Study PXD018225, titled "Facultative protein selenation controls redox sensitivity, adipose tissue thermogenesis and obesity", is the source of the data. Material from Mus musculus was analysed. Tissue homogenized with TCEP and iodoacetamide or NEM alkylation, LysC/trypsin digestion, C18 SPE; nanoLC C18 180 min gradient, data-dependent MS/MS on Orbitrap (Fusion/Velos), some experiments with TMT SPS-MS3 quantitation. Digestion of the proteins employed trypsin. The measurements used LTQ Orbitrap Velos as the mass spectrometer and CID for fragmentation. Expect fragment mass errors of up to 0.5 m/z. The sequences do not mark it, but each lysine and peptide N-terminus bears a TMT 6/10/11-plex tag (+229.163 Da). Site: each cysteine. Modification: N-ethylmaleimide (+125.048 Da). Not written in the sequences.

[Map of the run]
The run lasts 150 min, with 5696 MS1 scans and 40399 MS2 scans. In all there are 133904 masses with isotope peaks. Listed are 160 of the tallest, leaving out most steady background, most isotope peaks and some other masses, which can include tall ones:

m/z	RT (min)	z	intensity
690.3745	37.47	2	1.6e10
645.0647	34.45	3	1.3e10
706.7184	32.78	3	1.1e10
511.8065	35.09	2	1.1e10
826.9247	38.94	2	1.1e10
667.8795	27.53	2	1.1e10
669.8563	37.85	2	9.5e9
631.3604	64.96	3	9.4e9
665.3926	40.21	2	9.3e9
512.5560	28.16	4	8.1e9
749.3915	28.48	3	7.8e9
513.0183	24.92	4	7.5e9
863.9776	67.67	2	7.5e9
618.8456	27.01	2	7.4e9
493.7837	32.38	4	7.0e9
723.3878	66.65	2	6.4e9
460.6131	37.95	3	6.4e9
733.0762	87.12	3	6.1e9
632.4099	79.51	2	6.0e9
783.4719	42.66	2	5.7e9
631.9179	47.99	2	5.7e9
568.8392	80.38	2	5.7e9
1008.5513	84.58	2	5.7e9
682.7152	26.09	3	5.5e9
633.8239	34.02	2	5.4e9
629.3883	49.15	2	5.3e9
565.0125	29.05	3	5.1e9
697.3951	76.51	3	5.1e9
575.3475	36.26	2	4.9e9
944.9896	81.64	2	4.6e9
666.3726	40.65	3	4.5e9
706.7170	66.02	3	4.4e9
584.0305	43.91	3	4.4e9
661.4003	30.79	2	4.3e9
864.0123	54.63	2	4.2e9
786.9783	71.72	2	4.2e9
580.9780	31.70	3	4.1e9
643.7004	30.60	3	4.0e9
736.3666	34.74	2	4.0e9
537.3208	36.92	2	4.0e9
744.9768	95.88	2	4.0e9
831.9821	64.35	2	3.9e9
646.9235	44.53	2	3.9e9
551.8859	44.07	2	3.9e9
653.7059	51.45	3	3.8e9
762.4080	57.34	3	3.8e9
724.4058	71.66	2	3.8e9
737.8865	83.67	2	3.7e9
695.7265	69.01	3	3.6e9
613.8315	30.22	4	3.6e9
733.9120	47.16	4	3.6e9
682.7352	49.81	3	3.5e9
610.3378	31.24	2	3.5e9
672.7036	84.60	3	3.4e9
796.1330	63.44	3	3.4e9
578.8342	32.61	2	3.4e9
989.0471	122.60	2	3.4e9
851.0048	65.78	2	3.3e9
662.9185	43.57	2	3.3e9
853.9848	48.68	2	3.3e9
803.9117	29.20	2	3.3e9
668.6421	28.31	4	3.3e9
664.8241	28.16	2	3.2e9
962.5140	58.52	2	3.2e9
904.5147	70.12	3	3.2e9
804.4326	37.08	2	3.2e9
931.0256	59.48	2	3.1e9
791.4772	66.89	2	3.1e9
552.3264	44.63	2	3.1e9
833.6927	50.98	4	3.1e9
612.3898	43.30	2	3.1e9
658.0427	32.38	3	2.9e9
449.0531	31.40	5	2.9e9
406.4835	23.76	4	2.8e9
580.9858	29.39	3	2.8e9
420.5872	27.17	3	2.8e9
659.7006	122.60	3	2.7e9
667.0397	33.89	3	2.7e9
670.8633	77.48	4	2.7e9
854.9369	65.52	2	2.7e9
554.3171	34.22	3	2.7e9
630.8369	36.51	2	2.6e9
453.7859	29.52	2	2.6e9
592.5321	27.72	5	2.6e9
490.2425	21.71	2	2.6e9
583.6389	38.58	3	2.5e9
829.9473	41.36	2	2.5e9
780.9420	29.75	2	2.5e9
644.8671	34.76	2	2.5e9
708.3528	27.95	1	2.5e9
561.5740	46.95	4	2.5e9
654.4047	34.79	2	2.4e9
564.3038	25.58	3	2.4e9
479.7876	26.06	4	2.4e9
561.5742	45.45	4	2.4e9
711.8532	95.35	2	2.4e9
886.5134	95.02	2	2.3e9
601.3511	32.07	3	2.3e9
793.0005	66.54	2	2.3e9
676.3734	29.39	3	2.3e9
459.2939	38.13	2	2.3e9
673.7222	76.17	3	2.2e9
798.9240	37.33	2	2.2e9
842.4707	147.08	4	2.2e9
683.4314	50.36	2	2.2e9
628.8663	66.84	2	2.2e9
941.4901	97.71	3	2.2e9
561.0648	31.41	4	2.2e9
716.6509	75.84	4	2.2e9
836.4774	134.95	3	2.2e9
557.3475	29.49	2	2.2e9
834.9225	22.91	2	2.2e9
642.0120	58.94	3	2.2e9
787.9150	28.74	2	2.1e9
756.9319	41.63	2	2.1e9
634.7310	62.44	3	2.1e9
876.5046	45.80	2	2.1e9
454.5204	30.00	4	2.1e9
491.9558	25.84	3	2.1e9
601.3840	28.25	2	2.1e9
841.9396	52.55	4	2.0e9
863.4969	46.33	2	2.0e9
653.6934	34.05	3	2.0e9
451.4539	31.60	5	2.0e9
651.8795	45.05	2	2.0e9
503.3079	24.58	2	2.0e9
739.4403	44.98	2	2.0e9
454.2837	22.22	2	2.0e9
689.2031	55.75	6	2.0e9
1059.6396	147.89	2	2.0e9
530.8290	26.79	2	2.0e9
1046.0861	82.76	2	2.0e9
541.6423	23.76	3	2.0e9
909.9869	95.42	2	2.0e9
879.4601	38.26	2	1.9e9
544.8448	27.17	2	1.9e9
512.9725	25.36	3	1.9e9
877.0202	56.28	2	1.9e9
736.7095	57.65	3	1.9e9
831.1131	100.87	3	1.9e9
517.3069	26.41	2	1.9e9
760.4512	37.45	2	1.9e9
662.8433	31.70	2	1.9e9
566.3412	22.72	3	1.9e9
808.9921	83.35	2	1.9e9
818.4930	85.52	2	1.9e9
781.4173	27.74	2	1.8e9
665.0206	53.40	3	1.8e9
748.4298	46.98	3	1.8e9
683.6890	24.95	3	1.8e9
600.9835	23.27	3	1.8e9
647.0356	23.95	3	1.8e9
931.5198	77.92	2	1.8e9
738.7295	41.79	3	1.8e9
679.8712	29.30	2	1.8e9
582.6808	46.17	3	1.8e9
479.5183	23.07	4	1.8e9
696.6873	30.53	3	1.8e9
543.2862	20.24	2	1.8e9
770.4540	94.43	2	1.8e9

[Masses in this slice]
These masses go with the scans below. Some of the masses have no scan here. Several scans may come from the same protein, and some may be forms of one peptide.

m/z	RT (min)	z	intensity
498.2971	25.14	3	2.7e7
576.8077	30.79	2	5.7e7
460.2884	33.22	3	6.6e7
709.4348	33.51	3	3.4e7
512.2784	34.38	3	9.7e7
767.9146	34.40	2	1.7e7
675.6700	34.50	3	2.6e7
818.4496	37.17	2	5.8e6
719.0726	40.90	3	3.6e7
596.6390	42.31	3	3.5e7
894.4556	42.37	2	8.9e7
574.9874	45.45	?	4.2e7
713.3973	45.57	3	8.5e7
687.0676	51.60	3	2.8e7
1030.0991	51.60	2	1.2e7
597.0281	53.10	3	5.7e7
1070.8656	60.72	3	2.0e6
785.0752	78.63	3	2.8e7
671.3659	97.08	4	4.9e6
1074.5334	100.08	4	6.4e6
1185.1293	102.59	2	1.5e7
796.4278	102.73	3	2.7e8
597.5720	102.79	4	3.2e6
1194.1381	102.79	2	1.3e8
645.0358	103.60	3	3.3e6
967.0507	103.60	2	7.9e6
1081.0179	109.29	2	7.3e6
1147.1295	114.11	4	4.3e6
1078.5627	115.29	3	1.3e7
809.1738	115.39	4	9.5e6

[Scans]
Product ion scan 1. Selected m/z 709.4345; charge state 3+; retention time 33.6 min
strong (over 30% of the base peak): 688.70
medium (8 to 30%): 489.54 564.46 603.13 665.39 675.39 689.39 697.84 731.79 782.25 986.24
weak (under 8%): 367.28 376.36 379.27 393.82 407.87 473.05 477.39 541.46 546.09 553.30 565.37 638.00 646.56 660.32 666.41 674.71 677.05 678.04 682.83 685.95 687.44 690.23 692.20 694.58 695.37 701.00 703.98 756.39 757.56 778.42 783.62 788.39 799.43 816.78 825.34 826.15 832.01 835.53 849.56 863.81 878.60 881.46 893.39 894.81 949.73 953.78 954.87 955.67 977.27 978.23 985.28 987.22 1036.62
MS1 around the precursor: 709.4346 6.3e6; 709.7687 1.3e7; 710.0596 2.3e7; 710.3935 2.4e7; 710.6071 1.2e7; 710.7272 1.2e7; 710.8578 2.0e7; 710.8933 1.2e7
Interpretation: KNIYLNSGLTSTK (0.99)
Protein: Disintegrin and metalloproteinase domain-containing protein 17 (Adam17, Q9Z0F8)
Identified fragments:
y1 376.36
y2 477.39
b4^2+ 489.54
y3 564.46
y3 isotope 565.37
b6^2+ 603.13
y4 665.39
b8^2+ 675.39
b9^2+ 731.79
y5 778.42
b10^2+ 782.25
y6 835.53
y8 1036.62

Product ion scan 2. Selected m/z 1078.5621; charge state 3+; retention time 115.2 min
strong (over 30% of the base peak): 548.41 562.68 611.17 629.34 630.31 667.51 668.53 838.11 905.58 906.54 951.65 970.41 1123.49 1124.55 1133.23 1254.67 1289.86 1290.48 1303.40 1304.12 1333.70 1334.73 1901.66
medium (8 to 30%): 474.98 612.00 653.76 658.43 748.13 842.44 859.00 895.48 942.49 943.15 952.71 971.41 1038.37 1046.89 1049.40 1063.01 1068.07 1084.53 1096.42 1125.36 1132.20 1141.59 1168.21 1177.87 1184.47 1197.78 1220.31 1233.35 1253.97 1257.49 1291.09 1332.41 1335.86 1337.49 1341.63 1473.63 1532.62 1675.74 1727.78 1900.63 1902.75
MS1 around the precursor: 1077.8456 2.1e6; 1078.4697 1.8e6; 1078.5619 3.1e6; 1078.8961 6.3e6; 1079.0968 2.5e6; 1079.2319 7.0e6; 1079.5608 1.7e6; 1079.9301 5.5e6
Interpretation: EKPYFPIPEDCTFIQNVPLEDR (0.90)
Protein: Heterogeneous nuclear ribonucleoprotein U (Hnrnpu, Q8VEK3)
Identified fragments:
b5^2+ 562.68
b6^2+ or y5-18 611.17
y5 629.34
y5 isotope 630.31
b7^2+ 667.51
y13^2+ or b10^2+ 838.11
y7 842.44
b11-18^2+ 943.15
y8 970.41
y8 isotope 971.41
y17-18^2+ 1046.89
b5 1123.49
b16^2+ 1253.97
b17^2+ 1303.40
b7 1333.70
b7 isotope 1334.73
y15 1900.63

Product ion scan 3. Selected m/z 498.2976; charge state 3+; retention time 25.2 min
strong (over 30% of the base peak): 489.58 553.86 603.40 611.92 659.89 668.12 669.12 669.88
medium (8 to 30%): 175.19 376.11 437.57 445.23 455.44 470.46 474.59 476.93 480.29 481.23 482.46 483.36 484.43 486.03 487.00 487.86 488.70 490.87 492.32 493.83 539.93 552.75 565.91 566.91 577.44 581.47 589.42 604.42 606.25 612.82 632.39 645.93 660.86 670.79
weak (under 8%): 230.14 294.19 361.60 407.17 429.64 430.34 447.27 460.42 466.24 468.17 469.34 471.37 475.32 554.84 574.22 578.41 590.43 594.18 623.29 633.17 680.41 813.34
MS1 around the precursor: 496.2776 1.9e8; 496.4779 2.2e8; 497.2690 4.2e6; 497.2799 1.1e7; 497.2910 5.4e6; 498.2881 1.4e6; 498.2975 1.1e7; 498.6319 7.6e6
Interpretation: KYCQVIR (0.95)
Protein: Large ribosomal subunit protein uL3 (Rpl3, P27659)
Identified fragments:
y1 175.19
b1^2+ 294.19
b3^2+ 489.58
precursor-18^3+ 492.32
b4^2+ 553.86
b5^2+ 603.40
b6^2+ 659.89

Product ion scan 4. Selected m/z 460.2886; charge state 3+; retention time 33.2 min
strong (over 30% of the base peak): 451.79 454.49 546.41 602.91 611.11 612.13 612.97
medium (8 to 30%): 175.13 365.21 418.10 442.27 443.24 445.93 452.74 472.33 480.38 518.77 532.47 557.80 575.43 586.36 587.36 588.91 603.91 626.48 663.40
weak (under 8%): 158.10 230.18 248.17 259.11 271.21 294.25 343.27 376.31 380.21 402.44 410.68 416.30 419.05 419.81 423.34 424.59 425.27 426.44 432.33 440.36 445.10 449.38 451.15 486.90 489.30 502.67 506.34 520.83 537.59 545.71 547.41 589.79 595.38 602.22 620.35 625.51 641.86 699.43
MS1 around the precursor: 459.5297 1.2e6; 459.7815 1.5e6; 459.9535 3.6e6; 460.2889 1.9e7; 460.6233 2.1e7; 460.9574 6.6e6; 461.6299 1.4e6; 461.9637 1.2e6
Interpretation: IEDKFLR (0.50); LEDKFLR (0.50)
Leucine and isoleucine cannot be told apart here.
Protein: AT-rich interactive domain-containing protein 4A (Arid4a, F8VPQ2) (or a close relative)
Identified fragments for the leading candidate:
y1 175.13
b1 343.27
b2 472.33
y6^2+ 518.77
b5^2+ 546.41
b6^2+ 602.91

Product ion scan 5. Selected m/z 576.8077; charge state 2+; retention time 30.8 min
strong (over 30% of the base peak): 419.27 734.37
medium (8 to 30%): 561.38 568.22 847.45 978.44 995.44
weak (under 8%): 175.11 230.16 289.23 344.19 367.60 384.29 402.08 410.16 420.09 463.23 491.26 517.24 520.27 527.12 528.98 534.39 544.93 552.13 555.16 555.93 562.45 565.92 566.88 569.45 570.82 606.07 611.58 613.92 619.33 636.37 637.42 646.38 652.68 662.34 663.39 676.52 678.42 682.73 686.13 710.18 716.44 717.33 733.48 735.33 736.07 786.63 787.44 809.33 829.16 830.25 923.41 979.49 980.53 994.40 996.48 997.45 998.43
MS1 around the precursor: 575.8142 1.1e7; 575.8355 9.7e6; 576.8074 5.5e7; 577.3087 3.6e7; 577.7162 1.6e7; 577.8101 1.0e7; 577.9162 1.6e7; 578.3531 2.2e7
Interpretation: NFQDIMR (0.99)
Protein: 5-aminolevulinate synthase, non-specific, mitochondrial (Alas1, Q8VC19)
Identified fragments:
y1 175.11
b1 344.19
y3 419.27
y3 isotope 420.09
b2 491.26
y4 534.39
b3 619.33
y5 662.34
y5 isotope 663.39
b4-18 716.44
b4 734.37
b4 isotope 735.33
y6 809.33
b5 847.45
b6 978.44
b6 isotope 979.49

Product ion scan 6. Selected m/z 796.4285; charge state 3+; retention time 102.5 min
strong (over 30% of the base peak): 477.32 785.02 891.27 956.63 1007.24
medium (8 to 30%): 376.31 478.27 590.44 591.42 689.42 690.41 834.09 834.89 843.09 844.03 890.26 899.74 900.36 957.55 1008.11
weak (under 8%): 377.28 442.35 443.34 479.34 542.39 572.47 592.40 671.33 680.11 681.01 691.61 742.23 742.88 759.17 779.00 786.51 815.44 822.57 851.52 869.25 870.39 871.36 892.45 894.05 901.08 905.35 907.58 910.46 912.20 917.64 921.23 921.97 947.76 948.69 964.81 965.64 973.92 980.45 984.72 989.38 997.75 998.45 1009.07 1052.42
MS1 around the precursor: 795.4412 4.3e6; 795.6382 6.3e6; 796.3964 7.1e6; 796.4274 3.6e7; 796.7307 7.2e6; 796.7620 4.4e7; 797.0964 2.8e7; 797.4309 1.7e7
Interpretation: AQIFPMADDYTDSLITK (0.99)
Protein: 5-aminolevulinate synthase, non-specific, mitochondrial (Alas1, Q8VC19)
Identified fragments:
y1 376.31
y1 isotope 377.28
y2 477.32
y2 isotope 478.27
b3 542.39
y3 590.44
y3 isotope 591.42
b4 689.42
b5 786.51
b13-18^2+ 834.09
b13^2+ 843.09
b14^2+ 899.74
b6-17 900.36
b6 917.64

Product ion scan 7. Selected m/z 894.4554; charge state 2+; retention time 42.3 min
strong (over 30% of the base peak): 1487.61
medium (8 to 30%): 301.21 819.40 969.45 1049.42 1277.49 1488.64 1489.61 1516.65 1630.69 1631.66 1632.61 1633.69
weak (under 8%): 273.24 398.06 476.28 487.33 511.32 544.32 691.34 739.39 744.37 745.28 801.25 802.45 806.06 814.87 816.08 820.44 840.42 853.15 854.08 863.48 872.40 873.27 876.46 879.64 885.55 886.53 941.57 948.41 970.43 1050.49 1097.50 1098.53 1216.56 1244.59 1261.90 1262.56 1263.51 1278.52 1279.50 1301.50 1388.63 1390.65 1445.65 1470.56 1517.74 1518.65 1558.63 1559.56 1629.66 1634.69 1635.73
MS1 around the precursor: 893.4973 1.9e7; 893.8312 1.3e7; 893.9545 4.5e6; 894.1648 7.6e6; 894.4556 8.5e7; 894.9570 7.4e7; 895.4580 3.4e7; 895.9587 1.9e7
Interpretation: APLCTEQFGSGAPR (0.99)
Protein: RUS family member 1 (Rusf1, Q91W34)
Identified fragments:
a1 273.24
b1 301.21
y5 487.33
b3 511.32
y6 544.32
y7 691.34
b4 739.39
y13^2+ 744.37
y8 819.40
y8 isotope 820.44
b5 840.42
precursor-18^2+ 885.55
a6 941.57
y9 948.41
b6 969.45
b6 isotope 970.43
y10 1049.42
y10 isotope 1050.49
b7 1097.50
b7 isotope 1098.53
b8 1244.59
y11 1277.49
y11 isotope 1278.52
b9 1301.50
b10 1388.63
y12 1390.65
b11 1445.65
y13 1487.61
y13 isotope 1488.64
b12 1516.65
b12 isotope 1517.74

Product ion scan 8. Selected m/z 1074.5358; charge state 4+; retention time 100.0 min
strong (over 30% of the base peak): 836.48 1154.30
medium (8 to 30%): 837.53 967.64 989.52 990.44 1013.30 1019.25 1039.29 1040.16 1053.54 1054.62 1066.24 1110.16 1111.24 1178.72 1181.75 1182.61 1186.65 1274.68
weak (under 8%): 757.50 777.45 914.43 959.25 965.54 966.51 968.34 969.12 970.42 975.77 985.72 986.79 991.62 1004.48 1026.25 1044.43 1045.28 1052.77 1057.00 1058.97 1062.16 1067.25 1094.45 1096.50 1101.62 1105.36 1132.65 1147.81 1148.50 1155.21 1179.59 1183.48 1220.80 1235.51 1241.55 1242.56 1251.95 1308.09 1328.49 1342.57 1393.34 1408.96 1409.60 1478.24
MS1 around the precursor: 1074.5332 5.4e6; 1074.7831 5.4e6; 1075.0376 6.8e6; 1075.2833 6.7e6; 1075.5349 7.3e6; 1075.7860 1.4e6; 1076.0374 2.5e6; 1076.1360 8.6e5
Interpretation: EVMSVSYASTNLEWLHGCPPPYHTFEEPTYVK (0.99)
Protein: Cytochrome c oxidase subunit 1 (Mtco1, P00397)
Identified fragments:
y5 836.48
y5 isotope 837.53
y6 965.54
y6 isotope 966.51
y14^2+ 967.64
b16^2+ 1039.29
y7 1094.45
b8 1096.50
y16^2+ 1110.16
b26^3+ 1111.24
b27^3+ 1154.30
y17^2+ 1178.72
b18^2+ 1181.75
y8 1241.55
y9 1342.57

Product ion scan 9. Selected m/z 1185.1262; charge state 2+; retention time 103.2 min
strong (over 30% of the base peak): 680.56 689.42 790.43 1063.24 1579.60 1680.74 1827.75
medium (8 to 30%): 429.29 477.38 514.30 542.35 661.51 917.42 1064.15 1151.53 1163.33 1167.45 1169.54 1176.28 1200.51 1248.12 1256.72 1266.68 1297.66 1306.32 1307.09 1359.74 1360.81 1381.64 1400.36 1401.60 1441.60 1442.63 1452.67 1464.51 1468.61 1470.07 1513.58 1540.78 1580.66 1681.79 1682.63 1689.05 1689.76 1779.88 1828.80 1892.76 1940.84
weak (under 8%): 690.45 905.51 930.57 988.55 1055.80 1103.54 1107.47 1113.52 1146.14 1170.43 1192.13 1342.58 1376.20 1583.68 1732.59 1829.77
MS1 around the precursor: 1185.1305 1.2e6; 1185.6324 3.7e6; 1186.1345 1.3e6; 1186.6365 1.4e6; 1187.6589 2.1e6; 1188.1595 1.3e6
Relative to scan 6, the neutral mass is about 18.03 Da lighter. Recurring here: that scan's b3, b4, b6 and y2.
Interpretation: AQIFPMADD(-18.01)YTDSLITK (0.85)
Protein: 5-aminolevulinate synthase, non-specific, mitochondrial (Alas1, Q8VC19)
Identified fragments:
b2 429.29
y2 477.38
a3 514.30
b3 542.35
a4 661.51
b4 689.42
b4 isotope 690.45
y5 790.43
y6 905.51
b6 917.42
b8 1103.54
y8-18 1151.53
y8 1169.54
y8 isotope 1170.43
precursor-18^2+ 1176.28
b9 1200.51
y9 1266.68
y10 1381.64
y11 1452.67
b11 1464.51
b12 1579.60
b12 isotope 1580.66
y12 1583.68
y13 1680.74
y13 isotope 1681.79
b14 1779.88
y14 1827.75
y14 isotope 1828.80
b15 1892.76
y15 1940.84

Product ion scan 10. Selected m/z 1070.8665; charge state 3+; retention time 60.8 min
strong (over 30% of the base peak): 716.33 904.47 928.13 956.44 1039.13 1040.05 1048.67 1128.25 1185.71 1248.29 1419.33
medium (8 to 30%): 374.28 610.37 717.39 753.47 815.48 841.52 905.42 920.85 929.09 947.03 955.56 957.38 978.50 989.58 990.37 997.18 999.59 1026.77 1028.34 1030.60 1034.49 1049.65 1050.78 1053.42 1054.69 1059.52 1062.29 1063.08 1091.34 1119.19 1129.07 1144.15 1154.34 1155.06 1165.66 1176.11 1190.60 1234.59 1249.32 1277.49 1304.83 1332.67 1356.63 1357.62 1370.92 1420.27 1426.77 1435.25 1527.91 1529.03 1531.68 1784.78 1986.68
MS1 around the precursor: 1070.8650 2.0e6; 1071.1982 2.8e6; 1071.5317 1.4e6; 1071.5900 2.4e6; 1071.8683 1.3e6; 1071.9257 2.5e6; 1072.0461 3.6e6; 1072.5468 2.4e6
Interpretation: LQAALDN(+0.98)EAGGRPAMEPGNGSLDLGGDAAGR (0.40)
Protein: Heterogeneous nuclear ribonucleoprotein U (Hnrnpu, Q8VEK3), if the peptide is right
Identified fragments:
y4 374.28
y8 716.33
y8 isotope 717.39
b6 841.52
b16^2+ 928.13
b7 956.44
b7 isotope 957.38
y21^2+ 999.59
y22^2+ 1028.34
y23-18^2+ 1054.69
b19^2+ 1062.29
y24-18^2+ 1119.19
y24^2+ 1128.25
y25^2+ 1185.71
b22^2+ 1190.60
b23^2+ 1248.29
b24^2+ 1304.83
y15 1356.63
y29^2+ 1370.92
b27^2+ 1419.33
b12 1426.77
y19 1784.78

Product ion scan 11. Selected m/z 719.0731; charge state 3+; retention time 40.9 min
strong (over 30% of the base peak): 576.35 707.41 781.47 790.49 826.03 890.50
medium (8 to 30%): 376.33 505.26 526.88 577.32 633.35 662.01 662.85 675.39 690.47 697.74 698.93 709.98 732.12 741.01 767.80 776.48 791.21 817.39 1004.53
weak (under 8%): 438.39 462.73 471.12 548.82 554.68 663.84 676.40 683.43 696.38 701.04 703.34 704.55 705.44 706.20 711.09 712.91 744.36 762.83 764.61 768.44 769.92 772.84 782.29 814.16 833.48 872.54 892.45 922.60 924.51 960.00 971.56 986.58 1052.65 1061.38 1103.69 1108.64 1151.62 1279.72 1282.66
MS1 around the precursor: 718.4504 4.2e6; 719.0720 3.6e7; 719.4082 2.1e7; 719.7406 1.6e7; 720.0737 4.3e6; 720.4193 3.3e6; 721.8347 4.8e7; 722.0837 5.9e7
Interpretation: AHLMEIQVNGGTVAEK (0.99)
Protein: Large ribosomal subunit protein uL3 (Rpl3, P27659)
Identified fragments:
y1 376.33
b2 438.39
b6^2+ 462.73
y2 505.26
b7^2+ 526.88
y3 576.35
y3 isotope 577.32
b9^2+ 633.35
b10^2+ 662.01
y4 675.39
y4 isotope 676.40
b11^2+ 690.47
b12-18^2+ 732.12
b12^2+ 741.01
y5 776.48
b13-18^2+ 781.47
b13^2+ 790.49
b14-17^2+ or b14-18^2+ 817.39
b14^2+ 826.03
y6 833.48
y7-18 872.54
y7 890.50
b6 924.51
y8-18 986.58
y8 1004.53
b7 1052.65
y9 1103.69
b8 1151.62

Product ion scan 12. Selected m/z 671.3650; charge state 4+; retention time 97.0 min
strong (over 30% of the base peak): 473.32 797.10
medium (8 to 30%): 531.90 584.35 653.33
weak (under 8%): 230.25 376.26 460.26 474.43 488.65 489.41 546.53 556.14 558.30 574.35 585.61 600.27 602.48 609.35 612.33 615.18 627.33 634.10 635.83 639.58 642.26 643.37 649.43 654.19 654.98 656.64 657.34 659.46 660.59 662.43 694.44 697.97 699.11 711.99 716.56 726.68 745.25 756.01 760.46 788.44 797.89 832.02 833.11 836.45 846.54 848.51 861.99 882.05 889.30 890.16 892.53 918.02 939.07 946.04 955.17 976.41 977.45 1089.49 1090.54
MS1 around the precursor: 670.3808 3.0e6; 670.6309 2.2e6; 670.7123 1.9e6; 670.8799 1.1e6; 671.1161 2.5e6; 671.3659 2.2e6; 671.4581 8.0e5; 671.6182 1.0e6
Interpretation: QMLMDAGLPVIHCPSHIIPVR at M+1 (0.60)
Protein: 5-aminolevulinate synthase, non-specific, mitochondrial (Alas1, Q8VC19), if the peptide is right
Identified fragments:
b2 489.41
y13^3+ 531.90
b3-18 584.35
b3 602.48
b10^2+ 643.37
y11^2+ 699.11
y13^2+ 797.10
y15^2+ 882.05
b7 976.41
b7 isotope 977.45
b8 1089.49
b8 isotope 1090.54

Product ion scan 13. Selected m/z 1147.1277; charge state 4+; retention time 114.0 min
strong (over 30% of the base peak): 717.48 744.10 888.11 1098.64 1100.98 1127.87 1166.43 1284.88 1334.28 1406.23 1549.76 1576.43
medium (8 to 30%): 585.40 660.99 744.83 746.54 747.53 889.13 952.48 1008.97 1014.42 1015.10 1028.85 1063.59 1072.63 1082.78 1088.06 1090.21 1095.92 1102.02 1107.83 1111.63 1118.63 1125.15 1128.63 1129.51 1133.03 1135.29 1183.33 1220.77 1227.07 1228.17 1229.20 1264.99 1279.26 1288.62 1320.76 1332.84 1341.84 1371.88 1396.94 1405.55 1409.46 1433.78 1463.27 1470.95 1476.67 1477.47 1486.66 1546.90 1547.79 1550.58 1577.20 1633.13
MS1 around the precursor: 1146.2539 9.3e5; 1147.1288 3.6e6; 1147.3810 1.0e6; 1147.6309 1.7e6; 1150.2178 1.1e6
Interpretation: EILHAIGKIPEDEIWQPEPESLDVPARPITSTFLER at M+1 (0.80); EILHAIGKIPEDEIWQ(+0.98)PEPESLDVPARPITSTFLER (0.05)
Protein: Amine oxidase [flavin-containing] B (Maob, Q8BW75)
Identified fragments for the leading candidate:
b3 585.40
b8^2+ 660.99
b9^2+ 717.48
y13^2+ 744.10
b12^2+ 888.11
b13^2+ 952.48
y18^2+ 1014.42
y9 1063.59
y20^2+ 1127.87
b16^2+ 1166.43
y31^3+ 1264.99
b18^2+ 1279.26
y22^2+ 1284.88
y32^3+ 1288.62
b8 1320.76
y33^3+ 1334.28
y34^3+ 1371.88
b9 1433.78
y25^2+ 1463.27
b35^3+ 1470.95
y13 1486.66
b23^2+ 1549.76
y27^2+ 1576.43
y28^2+ 1633.13

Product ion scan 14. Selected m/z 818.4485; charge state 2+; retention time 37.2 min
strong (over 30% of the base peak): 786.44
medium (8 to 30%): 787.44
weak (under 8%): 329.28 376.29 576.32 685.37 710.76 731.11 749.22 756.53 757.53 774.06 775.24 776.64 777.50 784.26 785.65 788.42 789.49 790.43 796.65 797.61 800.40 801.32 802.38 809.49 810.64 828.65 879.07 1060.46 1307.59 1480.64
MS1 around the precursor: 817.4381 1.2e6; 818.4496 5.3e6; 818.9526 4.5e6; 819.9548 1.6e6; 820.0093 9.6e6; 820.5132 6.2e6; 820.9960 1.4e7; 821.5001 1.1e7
Interpretation: VCGAVM(+15.99)ETVK (0.90)
Protein: 5-aminolevulinate synthase, non-specific, mitochondrial (Alas1, Q8VC19)
Identified fragments:
y1 376.29
precursor-18^2+ 809.49

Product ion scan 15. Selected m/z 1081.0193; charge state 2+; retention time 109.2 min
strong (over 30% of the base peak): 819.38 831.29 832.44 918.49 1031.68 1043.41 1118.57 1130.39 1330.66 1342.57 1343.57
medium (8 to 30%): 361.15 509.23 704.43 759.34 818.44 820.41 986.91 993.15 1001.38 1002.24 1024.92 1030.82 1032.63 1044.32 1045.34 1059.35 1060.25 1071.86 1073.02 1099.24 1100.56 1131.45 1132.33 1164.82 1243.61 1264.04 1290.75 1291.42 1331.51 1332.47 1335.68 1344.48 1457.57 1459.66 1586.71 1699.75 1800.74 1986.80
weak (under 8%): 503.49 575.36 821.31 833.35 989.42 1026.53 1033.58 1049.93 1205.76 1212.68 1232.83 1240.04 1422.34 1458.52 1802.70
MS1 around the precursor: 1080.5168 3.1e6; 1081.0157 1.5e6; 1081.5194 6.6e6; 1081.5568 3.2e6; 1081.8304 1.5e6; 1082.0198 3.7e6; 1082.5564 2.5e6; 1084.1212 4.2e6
Interpretation: MTIEDVLSPDTCVCR (0.99)
Protein: G-patch domain and KOW motifs-containing protein (Gpkow, Q56A08)
Identified fragments:
b1 361.15
b3 575.36
b4 704.43
b5 819.38
b5 isotope 820.41
y5 831.29
y5 isotope 832.44
b6 918.49
b7 1031.68
b7 isotope 1032.63
y7 1043.41
y7 isotope 1044.32
precursor-18^2+ 1071.86
b8-18 1100.56
b8 1118.57
y8 1130.39
y8 isotope 1131.45
y9 1243.61
b10 1330.66
b10 isotope 1331.51
y10 1342.57
y10 isotope 1343.57
y11 1457.57
y11 isotope 1458.52
y12 1586.71
y13 1699.75
y14 1800.74
b14 1986.80

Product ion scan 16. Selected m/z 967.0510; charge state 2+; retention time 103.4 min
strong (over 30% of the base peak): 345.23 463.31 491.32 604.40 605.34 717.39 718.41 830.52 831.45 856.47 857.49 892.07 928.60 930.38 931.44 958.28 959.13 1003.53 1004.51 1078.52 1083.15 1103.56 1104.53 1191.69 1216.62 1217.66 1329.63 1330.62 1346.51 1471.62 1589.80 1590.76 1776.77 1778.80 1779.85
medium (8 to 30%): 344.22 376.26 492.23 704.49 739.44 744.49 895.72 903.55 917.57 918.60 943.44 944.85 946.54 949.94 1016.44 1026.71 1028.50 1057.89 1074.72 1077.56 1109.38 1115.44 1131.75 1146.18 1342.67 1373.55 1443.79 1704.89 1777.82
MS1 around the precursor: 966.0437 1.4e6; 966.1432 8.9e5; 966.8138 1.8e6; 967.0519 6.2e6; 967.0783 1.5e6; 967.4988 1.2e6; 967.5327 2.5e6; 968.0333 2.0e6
Interpretation: NFIIISNYFESK (0.99)
Protein: Interferon-activable protein 204 (Ifi204, P0DOV2) (or a close relative)
Identified fragments:
b1 344.22
y1 376.26
y2 or a2 463.31
b2 491.32
b2 isotope 492.23
b3 604.40
b4 717.39
y4 739.44
b5 830.52
b6 917.57
b6 isotope 918.60
precursor-18^2+ 958.28
y6 1016.44
y7 1103.56
y8 1216.62
y9 1329.63
y11 1589.80
y11 isotope 1590.76

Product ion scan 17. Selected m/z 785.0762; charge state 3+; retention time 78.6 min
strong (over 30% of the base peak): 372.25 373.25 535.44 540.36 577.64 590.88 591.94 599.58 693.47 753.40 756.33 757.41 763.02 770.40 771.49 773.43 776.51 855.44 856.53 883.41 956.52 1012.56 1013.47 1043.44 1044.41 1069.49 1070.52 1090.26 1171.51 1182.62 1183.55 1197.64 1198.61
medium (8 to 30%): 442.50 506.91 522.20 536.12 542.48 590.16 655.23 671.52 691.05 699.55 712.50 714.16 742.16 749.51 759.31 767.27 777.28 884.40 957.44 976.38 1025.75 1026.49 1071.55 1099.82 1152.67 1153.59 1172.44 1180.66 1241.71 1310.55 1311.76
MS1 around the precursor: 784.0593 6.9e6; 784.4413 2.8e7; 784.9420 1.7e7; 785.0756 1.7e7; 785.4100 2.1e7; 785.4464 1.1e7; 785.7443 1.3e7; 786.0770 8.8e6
Interpretation: LCAQLEGLQSTVTDHVER (0.99)
Protein: Enhancer of mRNA-decapping protein 4 (Edc4, Q3UJB9)
Identified fragments:
b6^2+ 506.91
y9^2+ or y4-18 522.20
y4 540.36
y5 655.23
y12^2+ 671.52
b10^2+ 699.55
b4-17 753.40
y6 756.33
y6 isotope 757.41
b4 770.40
y7 855.44
b5 883.41
b5 isotope 884.40
y8 956.52
y8 isotope 957.44
b15^2+ 976.38
b6 1012.56
b6 isotope 1013.47
b16^2+ 1025.75
y9-17 1026.49
y9 1043.44
y9 isotope 1044.41
b7 1069.49
b7 isotope 1070.52
b17^2+ 1090.26
y10-18 1153.59
y10 1171.51
y10 isotope 1172.44
b8 1182.62
b9 1310.55

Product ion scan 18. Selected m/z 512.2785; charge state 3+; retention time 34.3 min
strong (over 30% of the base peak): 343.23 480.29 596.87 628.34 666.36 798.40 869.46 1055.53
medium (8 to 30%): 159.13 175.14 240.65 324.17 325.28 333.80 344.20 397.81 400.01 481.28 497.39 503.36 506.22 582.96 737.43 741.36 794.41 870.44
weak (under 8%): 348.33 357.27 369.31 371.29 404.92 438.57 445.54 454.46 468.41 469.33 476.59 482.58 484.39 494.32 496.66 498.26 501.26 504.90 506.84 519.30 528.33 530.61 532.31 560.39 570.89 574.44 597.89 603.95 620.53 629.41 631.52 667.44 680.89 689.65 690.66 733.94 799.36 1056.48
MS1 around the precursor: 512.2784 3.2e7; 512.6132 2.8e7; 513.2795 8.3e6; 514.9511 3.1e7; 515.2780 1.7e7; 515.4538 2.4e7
Interpretation: VACIGAWHPAR (0.99)
Protein: Large ribosomal subunit protein uL3 (Rpl3, P27659) (or a close relative)
Identified fragments:
W immonium 159.13
y1 175.14
y4^2+ 240.65
y3-18 or y5-17^2+ 325.28
y5^2+ 333.80
y3 343.23
y6^2+ 369.31
y7^2+ 397.81
b5^2+ 400.01
y8^2+ 454.46
y4 480.29
y4 isotope 481.28
precursor-18^3+ 506.22
b7-18^2+ 519.30
b7^2+ 528.33
b8^2+ 596.87
y10^2+ 603.95
b3 628.34
b3 isotope 629.41
y5 666.36
y5 isotope 667.44
b10^2+ 680.89
y6 737.43
b4 741.36
y7 794.41
b5 798.40
b5 isotope 799.36
b6 869.46
b6 isotope 870.44
b7 1055.53
b7 isotope 1056.48

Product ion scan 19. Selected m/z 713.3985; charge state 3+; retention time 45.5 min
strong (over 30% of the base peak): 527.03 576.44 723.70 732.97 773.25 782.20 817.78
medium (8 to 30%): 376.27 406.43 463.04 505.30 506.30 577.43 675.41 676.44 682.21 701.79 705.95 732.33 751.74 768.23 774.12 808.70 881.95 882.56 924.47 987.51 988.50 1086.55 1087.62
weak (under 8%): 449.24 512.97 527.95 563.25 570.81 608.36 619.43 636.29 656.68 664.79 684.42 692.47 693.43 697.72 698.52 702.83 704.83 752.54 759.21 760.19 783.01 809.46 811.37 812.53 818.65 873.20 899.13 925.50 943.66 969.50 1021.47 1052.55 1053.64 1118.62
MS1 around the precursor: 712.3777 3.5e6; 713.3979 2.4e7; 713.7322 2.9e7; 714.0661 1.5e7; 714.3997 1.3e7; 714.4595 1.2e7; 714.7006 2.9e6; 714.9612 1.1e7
Against scan 11, the neutral mass is about 17.02 Da lighter. The peaks in common include that scan's b6, b6^2+, b7, b7^2+, y1, y2 and y4. Shifted by that mass, divided by the ion's charge: that scan's b12^2+ to 732.33, b13^2+ to 782.20, b14^2+ to 817.78, y8 to 987.51, y9 to 1086.55.
Interpretation: AHLMEIQVN(-17.03)GGTVAEK (0.60)
Protein: Large ribosomal subunit protein uL3 (Rpl3, P27659), if the peptide is right
Identified fragments:
y1 376.27
b5^2+ 406.43
b6^2+ 463.04
y2 505.30
y2 isotope 506.30
b7^2+ 527.03
b8^2+ or y3 576.44
y4 675.41
y4 isotope 676.44
b11^2+ or b4 682.21
b12^2+ 732.33
b13^2+ 782.20
b5 811.37
b14^2+ 817.78
b15^2+ 881.95
b6 924.47
b6 isotope 925.50
y8-18 969.50
y8 987.51
y8 isotope 988.50
b7 1052.55
b7 isotope 1053.64
y9 1086.55
y9 isotope 1087.62

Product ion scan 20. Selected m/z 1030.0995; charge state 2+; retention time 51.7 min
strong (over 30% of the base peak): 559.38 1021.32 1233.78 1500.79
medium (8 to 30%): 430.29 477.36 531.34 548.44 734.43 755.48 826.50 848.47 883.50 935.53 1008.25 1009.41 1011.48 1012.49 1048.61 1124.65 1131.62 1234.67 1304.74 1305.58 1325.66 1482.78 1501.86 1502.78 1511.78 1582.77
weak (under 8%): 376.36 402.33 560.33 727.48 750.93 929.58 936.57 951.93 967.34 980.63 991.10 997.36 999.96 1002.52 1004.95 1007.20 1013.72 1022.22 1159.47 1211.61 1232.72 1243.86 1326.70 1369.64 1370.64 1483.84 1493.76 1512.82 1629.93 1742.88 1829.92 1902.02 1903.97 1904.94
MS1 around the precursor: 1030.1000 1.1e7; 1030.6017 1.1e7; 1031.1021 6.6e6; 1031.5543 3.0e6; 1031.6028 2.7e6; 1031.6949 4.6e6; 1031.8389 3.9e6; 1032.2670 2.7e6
Interpretation: SLEPVAGQLSNSVATK (0.99)
Protein: Enhancer of mRNA-decapping protein 4 (Edc4, Q3UJB9)
Identified fragments:
y1 376.36
a2 402.33
b2 430.29
y2 477.36
a3 or y3-17 531.34
y3 548.44
b3 559.38
b3 isotope 560.33
a5 727.48
y5 734.43
y13^2+ 750.93
b5 755.48
b6 826.50
y6 848.47
b7 883.50
y7 935.53
y7 isotope 936.57
b8 1011.48
precursor-18^2+ 1021.32
y8 1048.61
b9 1124.65
b10 1211.61
y10 1233.78
y10 isotope 1234.67
y11 1304.74
y11 isotope 1305.58
b11 1325.66
b11 isotope 1326.70
y13-18 1482.78
b13-18 1493.76
y13 1500.79
y13 isotope 1501.86
b13 1511.78
b13 isotope 1512.82
b14 1582.77
y14 1629.93
y15 1742.88

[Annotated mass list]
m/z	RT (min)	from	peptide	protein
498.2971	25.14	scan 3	KYCQVIR	Rpl3
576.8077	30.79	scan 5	NFQDIMR	Alas1
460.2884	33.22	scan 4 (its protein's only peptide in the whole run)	IEDKFLR (I or L uncertain)	Arid4a (or a close relative) (rests on one peptide)
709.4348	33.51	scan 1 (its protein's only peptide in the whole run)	KNIYLNSGLTSTK	Adam17 (rests on one peptide)
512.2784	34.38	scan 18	VACIGAWHPAR	Rpl3 (or a close relative)
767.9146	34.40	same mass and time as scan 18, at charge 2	VACIGAWHPAR	Rpl3 (or a close relative)
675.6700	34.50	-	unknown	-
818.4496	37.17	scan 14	VCGAVM(+15.99)ETVK	Alas1
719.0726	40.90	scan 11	AHLMEIQVNGGTVAEK	Rpl3
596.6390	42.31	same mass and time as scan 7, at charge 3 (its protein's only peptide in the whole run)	APLCTEQFGSGAPR	Rusf1 (rests on one peptide)
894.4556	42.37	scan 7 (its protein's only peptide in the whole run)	APLCTEQFGSGAPR	Rusf1 (rests on one peptide)
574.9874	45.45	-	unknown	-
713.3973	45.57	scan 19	AHLMEIQVN(-17.03)GGTVAEK (uncertain)	Rpl3, if the peptide is right
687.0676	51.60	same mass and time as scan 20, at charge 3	SLEPVAGQLSNSVATK	Edc4
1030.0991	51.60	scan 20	SLEPVAGQLSNSVATK	Edc4
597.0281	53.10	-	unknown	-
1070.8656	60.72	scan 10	LQAALDN(+0.98)EAGGRPAMEPGNGSLDLGGDAAGR (only a guess)	Hnrnpu, if the peptide is right
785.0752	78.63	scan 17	LCAQLEGLQSTVTDHVER	Edc4
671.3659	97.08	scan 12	QMLMDAGLPVIHCPSHIIPVR at M+1 (uncertain)	Alas1, if the peptide is right
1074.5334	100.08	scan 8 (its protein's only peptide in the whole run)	EVMSVSYASTNLEWLHGCPPPYHTFEEPTYVK	Mtco1 (rests on one peptide)
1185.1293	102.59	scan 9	AQIFPMADD(-18.01)YTDSLITK	Alas1
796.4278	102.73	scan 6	AQIFPMADDYTDSLITK	Alas1
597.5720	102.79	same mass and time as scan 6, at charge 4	AQIFPMADDYTDSLITK	Alas1
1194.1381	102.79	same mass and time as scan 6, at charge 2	AQIFPMADDYTDSLITK	Alas1
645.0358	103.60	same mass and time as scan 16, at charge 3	NFIIISNYFESK	Ifi204 (or a close relative)
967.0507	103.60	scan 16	NFIIISNYFESK	Ifi204 (or a close relative)
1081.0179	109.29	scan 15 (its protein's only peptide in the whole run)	MTIEDVLSPDTCVCR	Gpkow (rests on one peptide)
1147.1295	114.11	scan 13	EILHAIGKIPEDEIWQPEPESLDVPARPITSTFLER at M+1 (modification uncertain)	Maob
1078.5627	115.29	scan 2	EKPYFPIPEDCTFIQNVPLEDR	Hnrnpu
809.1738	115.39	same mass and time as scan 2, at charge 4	EKPYFPIPEDCTFIQNVPLEDR	Hnrnpu

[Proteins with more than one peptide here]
- Scans 3, 11 and 18: 3 peptides of Large ribosomal subunit protein uL3 (Rpl3, P27659). These scans cover residues 155-161, 178-193 and 251-261 of its 403 residues. 1 of the peptides could also come from a close relative. Scan 19 may belong here too.
- Scans 5, 6, 9 and 14: 3 peptides of 5-aminolevulinate synthase, non-specific, mitochondrial (Alas1, Q8VC19). These scans cover residues 171-177, 228-244 and 264-273 of its 642 residues. Scan 12 may belong here too.
- Scans 17 and 20: 2 peptides of Enhancer of mRNA-decapping protein 4 (Edc4, Q3UJB9). These scans cover residues 980-997 and 1063-1078 of its 1406 residues.